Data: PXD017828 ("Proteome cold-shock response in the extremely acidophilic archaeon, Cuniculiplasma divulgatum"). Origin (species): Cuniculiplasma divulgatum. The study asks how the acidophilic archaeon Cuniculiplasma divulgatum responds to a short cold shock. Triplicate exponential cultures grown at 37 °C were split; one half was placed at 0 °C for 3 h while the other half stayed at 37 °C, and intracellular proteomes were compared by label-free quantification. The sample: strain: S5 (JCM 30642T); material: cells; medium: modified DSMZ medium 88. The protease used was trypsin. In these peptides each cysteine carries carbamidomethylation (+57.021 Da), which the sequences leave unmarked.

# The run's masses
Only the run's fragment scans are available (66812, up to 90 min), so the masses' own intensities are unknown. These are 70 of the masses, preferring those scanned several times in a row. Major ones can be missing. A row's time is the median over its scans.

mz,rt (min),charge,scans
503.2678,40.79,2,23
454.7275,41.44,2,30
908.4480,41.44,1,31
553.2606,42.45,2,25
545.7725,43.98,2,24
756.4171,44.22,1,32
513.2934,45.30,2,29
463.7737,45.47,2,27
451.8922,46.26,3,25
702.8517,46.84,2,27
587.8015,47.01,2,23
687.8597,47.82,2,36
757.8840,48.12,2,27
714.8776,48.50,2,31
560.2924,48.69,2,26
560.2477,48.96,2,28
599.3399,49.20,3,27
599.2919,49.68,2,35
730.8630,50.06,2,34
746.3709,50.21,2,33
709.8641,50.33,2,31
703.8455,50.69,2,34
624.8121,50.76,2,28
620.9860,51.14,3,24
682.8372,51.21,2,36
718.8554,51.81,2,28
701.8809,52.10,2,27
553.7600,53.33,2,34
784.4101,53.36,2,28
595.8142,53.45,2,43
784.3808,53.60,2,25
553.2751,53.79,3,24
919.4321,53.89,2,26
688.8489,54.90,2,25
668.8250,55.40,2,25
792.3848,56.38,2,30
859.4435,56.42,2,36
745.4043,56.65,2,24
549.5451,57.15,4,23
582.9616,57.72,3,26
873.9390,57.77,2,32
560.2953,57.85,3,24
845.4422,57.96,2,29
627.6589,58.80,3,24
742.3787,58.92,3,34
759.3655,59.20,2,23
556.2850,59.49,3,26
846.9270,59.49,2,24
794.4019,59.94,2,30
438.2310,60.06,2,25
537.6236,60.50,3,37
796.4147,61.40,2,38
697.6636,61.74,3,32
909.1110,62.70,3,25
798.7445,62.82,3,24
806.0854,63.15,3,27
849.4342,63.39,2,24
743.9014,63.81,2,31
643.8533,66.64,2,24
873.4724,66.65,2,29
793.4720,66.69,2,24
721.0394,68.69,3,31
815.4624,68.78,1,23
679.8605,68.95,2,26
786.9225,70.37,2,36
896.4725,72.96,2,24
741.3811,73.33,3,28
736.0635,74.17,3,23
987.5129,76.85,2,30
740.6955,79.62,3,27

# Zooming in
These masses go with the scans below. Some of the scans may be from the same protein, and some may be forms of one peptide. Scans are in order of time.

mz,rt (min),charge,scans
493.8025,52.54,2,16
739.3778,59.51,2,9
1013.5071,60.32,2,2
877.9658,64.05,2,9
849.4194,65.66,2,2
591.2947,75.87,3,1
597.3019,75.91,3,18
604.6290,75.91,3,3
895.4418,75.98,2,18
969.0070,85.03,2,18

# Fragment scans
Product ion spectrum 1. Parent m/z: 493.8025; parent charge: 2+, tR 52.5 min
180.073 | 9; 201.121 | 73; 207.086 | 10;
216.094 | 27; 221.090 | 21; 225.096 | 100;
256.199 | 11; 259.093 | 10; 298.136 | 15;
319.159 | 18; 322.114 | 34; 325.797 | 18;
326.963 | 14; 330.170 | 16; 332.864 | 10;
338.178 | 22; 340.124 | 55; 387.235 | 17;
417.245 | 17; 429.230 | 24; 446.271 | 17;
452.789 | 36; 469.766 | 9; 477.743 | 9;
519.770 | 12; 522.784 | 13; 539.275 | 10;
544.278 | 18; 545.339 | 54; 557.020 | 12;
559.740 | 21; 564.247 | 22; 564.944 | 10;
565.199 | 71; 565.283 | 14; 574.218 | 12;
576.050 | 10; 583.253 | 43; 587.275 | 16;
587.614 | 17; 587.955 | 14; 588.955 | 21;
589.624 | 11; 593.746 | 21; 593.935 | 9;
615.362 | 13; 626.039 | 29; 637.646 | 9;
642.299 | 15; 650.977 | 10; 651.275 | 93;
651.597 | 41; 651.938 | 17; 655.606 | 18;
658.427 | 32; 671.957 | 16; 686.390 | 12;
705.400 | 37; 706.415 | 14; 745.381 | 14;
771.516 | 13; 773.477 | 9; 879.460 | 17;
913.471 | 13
Call: TNILVASIR, 90%
Assigned peaks:
mz,ion
545.34,y5
658.43,y6
216.09,b2
446.27,y4
771.52,y7

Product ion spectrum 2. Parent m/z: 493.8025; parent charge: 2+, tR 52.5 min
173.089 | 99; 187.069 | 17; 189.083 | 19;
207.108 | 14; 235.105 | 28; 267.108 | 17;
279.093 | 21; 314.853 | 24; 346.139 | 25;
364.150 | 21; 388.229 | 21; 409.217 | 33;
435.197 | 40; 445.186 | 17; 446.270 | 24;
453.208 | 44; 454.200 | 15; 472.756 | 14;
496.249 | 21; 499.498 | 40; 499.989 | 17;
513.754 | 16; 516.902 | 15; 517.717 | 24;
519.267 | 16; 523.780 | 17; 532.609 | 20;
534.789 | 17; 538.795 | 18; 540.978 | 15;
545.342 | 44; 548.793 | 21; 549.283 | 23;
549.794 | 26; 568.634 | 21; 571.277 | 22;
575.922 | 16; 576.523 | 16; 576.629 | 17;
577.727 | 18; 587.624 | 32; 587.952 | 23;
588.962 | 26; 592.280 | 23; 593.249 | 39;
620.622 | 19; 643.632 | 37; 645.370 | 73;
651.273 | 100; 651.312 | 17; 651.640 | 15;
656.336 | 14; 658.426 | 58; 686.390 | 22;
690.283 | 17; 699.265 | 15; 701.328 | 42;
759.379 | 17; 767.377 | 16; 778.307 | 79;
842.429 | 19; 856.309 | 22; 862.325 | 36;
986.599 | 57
Same precursor as scan 1 and at about the same time. Shared peaks include scan 1's y4, y5 and y6.
Call: TNILVASIR, 90%
Assigned peaks:
mz,ion
658.43,y6
986.60,parent
545.34,y5
446.27,y4

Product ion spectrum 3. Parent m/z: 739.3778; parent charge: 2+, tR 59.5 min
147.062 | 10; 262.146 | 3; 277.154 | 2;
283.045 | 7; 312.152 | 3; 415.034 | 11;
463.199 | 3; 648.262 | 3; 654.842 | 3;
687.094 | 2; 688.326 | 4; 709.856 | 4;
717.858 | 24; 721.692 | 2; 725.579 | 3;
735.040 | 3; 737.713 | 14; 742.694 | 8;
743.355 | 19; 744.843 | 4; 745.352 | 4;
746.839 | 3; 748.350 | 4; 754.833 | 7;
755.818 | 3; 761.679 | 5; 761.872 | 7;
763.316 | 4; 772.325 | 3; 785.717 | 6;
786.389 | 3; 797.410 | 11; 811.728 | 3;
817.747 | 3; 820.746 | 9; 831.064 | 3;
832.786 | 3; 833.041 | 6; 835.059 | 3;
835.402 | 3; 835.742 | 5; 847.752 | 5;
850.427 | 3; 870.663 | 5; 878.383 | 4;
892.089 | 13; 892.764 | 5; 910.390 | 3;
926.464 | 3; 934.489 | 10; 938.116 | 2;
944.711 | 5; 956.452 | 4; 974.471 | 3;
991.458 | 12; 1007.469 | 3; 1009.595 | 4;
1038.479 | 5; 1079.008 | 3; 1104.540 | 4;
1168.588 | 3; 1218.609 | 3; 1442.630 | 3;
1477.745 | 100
Call: YPIIIDECLGER, 65%; ASTSTTIRSHSSSR, 10%; none of these, 25%
Another sequence also explains some of the peaks.
Assigned peaks for the leading candidate:
mz,ion
1477.75,parent
991.46,y8
1104.54,y9
878.38,y7

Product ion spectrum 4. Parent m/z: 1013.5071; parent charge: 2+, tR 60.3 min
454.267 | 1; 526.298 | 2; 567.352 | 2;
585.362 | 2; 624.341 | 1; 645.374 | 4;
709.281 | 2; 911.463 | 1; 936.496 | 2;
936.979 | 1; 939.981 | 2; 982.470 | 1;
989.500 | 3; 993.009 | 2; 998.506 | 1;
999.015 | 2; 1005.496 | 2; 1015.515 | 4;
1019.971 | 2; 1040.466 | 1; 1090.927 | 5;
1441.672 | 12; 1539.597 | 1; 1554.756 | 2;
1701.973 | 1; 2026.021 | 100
Call: no peptide assigned

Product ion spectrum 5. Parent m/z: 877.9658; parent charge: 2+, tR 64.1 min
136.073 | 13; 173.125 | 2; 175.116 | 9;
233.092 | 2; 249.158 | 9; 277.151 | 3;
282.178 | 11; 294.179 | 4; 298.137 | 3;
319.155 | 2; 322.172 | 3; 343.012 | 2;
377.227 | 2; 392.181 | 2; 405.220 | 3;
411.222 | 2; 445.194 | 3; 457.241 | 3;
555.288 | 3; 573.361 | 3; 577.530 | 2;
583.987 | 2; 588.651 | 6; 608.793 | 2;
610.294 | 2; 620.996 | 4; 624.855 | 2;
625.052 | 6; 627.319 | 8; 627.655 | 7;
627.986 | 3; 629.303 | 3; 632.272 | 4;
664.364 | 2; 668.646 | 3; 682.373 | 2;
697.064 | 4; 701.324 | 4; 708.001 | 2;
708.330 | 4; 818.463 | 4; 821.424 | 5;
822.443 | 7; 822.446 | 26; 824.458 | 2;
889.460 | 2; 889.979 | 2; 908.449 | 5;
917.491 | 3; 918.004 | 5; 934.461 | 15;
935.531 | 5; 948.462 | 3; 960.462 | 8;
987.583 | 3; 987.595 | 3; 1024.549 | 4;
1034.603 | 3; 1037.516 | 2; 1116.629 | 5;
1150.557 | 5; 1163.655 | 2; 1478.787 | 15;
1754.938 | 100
Call: no confident match

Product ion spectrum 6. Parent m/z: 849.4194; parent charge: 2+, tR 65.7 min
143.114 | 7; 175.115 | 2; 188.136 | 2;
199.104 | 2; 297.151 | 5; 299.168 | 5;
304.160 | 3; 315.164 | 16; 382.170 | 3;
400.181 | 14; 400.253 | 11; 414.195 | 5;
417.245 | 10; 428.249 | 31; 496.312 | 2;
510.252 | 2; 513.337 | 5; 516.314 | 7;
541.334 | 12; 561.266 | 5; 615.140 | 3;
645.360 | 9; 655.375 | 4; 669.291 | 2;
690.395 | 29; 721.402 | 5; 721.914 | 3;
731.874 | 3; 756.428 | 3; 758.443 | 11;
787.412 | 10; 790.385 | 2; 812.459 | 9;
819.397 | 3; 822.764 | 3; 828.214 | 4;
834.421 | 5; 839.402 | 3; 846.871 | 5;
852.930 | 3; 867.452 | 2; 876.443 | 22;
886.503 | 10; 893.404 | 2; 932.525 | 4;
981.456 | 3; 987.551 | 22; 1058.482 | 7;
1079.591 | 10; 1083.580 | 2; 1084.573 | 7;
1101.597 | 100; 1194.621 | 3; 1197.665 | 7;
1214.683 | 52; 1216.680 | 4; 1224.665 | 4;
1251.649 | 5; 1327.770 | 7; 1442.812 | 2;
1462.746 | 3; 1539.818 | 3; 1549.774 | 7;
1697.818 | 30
Call: none found

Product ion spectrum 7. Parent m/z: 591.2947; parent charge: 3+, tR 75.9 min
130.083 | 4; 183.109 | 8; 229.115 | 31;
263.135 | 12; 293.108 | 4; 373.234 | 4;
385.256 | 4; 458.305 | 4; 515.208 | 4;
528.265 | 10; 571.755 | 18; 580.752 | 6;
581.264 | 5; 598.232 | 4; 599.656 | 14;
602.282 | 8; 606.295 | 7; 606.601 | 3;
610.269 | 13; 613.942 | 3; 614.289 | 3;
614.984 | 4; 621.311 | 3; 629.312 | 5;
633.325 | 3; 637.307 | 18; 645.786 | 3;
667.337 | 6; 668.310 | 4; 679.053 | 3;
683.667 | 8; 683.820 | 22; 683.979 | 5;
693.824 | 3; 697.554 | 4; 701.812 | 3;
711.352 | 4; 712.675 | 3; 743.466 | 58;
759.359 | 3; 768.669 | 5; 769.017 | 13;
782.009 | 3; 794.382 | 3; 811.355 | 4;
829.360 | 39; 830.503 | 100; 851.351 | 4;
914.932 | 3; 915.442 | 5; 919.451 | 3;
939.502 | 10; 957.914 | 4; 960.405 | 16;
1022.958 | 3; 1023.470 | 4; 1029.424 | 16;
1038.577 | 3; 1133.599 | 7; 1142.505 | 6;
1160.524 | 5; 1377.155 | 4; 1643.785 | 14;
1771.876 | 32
Call: no reliable match

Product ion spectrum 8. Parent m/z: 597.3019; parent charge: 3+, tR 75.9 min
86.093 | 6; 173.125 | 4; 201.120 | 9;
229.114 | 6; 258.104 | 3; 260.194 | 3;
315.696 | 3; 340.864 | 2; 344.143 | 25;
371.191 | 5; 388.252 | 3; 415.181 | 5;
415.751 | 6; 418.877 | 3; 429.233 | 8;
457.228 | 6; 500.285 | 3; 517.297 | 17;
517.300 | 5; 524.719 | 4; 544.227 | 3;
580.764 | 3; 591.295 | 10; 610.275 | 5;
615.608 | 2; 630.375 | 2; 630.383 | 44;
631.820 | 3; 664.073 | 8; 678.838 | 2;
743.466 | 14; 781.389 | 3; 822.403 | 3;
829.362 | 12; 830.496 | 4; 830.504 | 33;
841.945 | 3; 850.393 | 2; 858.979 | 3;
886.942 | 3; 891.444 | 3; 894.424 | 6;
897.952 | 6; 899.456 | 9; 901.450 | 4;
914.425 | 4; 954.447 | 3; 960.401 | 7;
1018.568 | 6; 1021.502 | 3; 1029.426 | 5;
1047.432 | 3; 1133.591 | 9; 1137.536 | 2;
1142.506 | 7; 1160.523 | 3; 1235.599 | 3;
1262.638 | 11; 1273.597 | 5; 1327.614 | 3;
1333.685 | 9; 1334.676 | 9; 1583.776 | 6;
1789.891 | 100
Call: LDDIAEDGMSLIEQIK, 99%
Assigned peaks:
mz,ion
1789.89,parent
630.38,y5
344.14,b3
517.30,y4
743.47,y6
829.36,b8
1262.64,y11
591.30,parent-H2O 3+
201.12,a2
1133.59,y10
1333.69,y12
429.23,a4
960.40,b9
1142.51,b11-H2O
415.75,y7 2+
1018.57,y9
457.23,b4
229.11,b2
371.19,int IEQ
1029.43,b10-H2O
1273.60,b12
415.18,int DDIA
830.50,y7
388.25,y3
1047.43,b10
260.19,y2
631.82,y11 2+
1160.52,b11
781.39,y14 2+
315.70,y5 2+

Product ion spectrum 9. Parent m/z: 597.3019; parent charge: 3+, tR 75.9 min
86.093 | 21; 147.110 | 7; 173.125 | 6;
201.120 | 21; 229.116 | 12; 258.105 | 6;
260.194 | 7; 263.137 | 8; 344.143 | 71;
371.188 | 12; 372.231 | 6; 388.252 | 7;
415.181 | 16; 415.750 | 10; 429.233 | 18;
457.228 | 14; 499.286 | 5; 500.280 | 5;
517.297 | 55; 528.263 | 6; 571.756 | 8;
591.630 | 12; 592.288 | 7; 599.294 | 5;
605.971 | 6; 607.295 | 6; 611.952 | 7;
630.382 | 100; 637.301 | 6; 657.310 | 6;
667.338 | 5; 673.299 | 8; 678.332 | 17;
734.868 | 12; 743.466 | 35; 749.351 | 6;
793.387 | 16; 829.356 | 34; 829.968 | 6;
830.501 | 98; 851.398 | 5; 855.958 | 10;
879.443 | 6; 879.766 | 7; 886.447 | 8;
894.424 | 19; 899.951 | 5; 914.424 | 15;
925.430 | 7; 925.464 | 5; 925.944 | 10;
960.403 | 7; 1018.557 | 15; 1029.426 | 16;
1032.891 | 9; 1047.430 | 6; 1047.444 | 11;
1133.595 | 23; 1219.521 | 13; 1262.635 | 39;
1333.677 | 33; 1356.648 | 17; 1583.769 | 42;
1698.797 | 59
Same precursor as scan 8 and at about the same time. The peaks in common include that scan's y5, y6, y7, y7 2+, y9, y10, y11 and y12.
Call: LDDIAEDGMSLIEQIK, 99%
Assigned peaks:
mz,ion
630.38,y5
830.50,y7
344.14,b3
517.30,y4
1262.64,y11
743.47,y6
829.36,b8
1333.68,y12
1133.60,y10
201.12,a2
429.23,a4
415.18,int DDIA
1029.43,b10-H2O
1018.56,y9
457.23,b4
591.63,parent-NH3 3+
229.12,b2
415.75,y7 2+
260.19,y2
960.40,b9
388.25,y3
657.31,b6
528.26,b5
1047.43,b10
372.23,y6 2+
667.34,y12 2+
500.28,y4-NH3
499.29,y4-H2O

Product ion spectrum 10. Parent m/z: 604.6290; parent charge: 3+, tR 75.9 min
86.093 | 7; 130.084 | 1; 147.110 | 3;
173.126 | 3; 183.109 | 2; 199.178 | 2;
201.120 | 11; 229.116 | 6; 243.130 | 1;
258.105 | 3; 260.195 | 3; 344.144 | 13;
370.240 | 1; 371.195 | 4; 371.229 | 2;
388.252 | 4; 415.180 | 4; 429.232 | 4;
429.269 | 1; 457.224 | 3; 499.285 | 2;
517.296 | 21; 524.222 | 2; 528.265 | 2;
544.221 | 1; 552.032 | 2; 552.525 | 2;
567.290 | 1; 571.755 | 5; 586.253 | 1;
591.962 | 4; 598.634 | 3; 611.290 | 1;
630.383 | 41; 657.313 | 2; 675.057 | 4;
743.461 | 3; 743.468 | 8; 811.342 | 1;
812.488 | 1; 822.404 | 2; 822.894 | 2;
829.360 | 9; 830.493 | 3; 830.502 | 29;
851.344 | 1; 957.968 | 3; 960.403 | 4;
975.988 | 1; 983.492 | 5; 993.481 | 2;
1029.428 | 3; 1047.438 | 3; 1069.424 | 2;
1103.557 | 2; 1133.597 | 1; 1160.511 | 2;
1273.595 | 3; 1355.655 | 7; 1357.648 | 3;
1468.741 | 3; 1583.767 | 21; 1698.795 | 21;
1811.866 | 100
Relative to scan 8, this peptide measures about 21.98 Da heavier. Shared peaks include scan 8's b4, y2, y3, y4, y5, y6, y7 and y10. Moved by the same mass: scan 8's b8 to 851.34, b10 to 1069.42, y12 to 1355.66.
Call: LDDIAEDGMSLIEQIK, carrying a sodium ion in place of a proton (+21.982 Da) at an undetermined site, 90%
Assigned peaks:
mz,ion
1811.87,parent
630.38,y5
830.50,y7
1583.77,y14
1698.80,y15
517.30,y4
344.14,b3
201.12,a2
743.47,y6
1355.66,y12
229.12,b2
415.18,int DDIA
388.25,y3
371.20,int IEQ
429.23,a4
260.20,y2
598.63,parent-H2O 3+
1468.74,y13
147.11,y1
457.22,b4
528.27,b5
499.29,y4-H2O
1069.42,b10
371.23,y3-NH3
812.49,y7-H2O
851.34,b8
567.29,y10 2+
1133.60,y10

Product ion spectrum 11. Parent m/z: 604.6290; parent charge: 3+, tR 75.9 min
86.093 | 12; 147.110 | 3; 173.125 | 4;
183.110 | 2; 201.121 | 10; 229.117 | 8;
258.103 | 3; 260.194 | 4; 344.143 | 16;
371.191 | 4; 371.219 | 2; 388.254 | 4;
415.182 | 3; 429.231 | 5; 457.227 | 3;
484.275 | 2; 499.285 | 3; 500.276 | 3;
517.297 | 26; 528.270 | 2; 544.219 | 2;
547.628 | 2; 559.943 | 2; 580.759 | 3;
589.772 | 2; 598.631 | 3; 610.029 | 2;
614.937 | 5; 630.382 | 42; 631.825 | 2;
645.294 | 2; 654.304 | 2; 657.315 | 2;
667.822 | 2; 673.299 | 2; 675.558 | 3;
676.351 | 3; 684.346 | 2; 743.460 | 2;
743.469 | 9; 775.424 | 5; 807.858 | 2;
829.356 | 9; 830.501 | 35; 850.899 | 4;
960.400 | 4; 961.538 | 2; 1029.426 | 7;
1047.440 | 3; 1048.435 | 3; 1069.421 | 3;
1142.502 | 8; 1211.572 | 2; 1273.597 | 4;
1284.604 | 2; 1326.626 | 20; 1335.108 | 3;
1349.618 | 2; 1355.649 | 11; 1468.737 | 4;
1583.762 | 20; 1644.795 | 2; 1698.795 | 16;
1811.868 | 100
The same precursor as scan 10 and at about the same time. Recurring here: that scan's y4, y5, y6, y7, y12, y13, y14 and y15.
Call: LDDIAEDGMSLIEQIK + a sodium ion in place of a proton (+21.982 Da) (site open), 90%
Assigned peaks:
mz,ion
1811.87,parent
630.38,y5
830.50,y7
517.30,y4
1583.76,y14
344.14,b3
1698.80,y15
1355.65,y12
201.12,a2
743.47,y6
229.12,b2
429.23,a4
260.19,y2
388.25,y3
371.19,int IEQ
1468.74,y13
415.18,int DDIA
147.11,y1
457.23,b4
598.63,parent-H2O 3+
500.28,y4-NH3
1069.42,b10
499.29,y4-H2O
528.27,b5
1284.60,y11
484.28,int LIEQ
961.54,y8

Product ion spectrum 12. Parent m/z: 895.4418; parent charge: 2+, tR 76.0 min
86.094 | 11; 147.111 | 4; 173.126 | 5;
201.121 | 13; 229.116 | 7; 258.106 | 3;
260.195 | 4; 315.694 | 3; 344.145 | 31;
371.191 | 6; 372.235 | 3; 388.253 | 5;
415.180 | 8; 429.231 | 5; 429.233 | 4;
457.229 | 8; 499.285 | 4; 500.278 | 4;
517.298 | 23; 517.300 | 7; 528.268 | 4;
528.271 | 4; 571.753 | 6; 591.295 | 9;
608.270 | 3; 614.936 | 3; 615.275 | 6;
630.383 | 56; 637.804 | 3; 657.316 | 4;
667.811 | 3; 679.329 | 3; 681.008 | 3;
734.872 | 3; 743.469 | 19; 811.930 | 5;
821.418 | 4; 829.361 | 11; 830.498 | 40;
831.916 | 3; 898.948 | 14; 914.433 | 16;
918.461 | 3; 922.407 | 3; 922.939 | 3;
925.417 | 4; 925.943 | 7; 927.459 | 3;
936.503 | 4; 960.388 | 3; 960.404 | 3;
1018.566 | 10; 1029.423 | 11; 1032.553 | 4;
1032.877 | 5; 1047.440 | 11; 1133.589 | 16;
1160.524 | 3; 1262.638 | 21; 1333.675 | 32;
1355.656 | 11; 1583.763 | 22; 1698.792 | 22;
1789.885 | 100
The same neutral mass as scan 8, at another charge and at about the same time. The peaks in common include scan 8's y4, y5, y6, y7, y9, y10, y11 and y12.
Call: LDDIAEDGMSLIEQIK, 99%
Assigned peaks:
mz,ion
1789.89,parent
630.38,y5
830.50,y7
1333.68,y12
344.15,b3
517.30,y4
1262.64,y11
743.47,y6
1133.59,y10
201.12,a2
86.09,imm(L/I)
829.36,b8
1029.42,b10-H2O
1047.44,b10
1018.57,y9
415.18,int DDIA
457.23,b4
229.12,b2
371.19,int IEQ
388.25,y3
429.23,a4
499.29,y4-H2O
260.20,y2
500.28,y4-NH3
528.27,b5
147.11,y1
657.32,b6
1160.52,b11
960.40,b9

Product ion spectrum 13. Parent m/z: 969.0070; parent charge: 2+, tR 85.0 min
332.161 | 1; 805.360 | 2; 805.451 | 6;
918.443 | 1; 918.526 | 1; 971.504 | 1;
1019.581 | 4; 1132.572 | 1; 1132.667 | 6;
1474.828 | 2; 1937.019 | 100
Call: SMIMGADVITLPFDVLSK, 90%
Assigned peaks:
mz,ion
1937.02,parent
805.45,y7
1132.67,y10
1019.58,y9
1474.83,y14
805.36,b8
1132.57,b11
918.53,y8
918.44,b9
332.16,b3

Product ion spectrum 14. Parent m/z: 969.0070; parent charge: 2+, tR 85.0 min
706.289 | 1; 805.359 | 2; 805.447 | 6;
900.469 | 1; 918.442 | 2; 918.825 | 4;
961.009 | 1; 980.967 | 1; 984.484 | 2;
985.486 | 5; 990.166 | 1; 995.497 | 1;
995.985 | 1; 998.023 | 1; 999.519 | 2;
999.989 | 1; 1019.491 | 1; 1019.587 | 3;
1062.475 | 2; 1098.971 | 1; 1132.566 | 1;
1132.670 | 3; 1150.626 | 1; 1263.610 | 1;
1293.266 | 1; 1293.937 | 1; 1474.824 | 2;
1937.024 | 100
Same precursor as scan 13 and at about the same time. Recurring here: that scan's b8, b9, b11, y7, y9, y10 and y14.
Call: SMIMGADVITLPFDVLSK, 90%
Assigned peaks:
mz,ion
1937.02,parent
805.45,y7
1132.67,y10
1019.59,y9
805.36,b8
918.44,b9
1474.82,y14
706.29,b7
1132.57,b11
1019.49,b10

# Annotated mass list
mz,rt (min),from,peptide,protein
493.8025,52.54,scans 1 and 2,TNILVASIR,Probable transaldolase (A0A1R4A6U0)
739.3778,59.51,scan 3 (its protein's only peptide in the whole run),YPIIIDECLGER (uncertain),"Phosphatase (A0A1N5UWW3), if the peptide is right (rests on one peptide)"
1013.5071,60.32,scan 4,no label,-
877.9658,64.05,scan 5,no label,-
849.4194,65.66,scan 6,no label,-
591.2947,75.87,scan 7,no label,-
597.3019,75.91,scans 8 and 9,LDDIAEDGMSLIEQIK,Probable transaldolase (A0A1R4A6U0)
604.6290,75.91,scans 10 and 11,LDDIAEDGMSLIEQIK with a sodium ion in place of a proton (+21.982 Da); the site is not settled,Probable transaldolase (A0A1R4A6U0)
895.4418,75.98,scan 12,LDDIAEDGMSLIEQIK,Probable transaldolase (A0A1R4A6U0)
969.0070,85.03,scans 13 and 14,SMIMGADVITLPFDVLSK,Probable transaldolase (A0A1R4A6U0)

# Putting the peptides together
- Scans 1, 2, 8, 9, 10, 11, 12, 13 and 14: 3 peptides of Probable transaldolase (CPM_0838, A0A1R4A6U0). These scans cover residues 136-151, 161-169 and 177-194 of its 223 residues.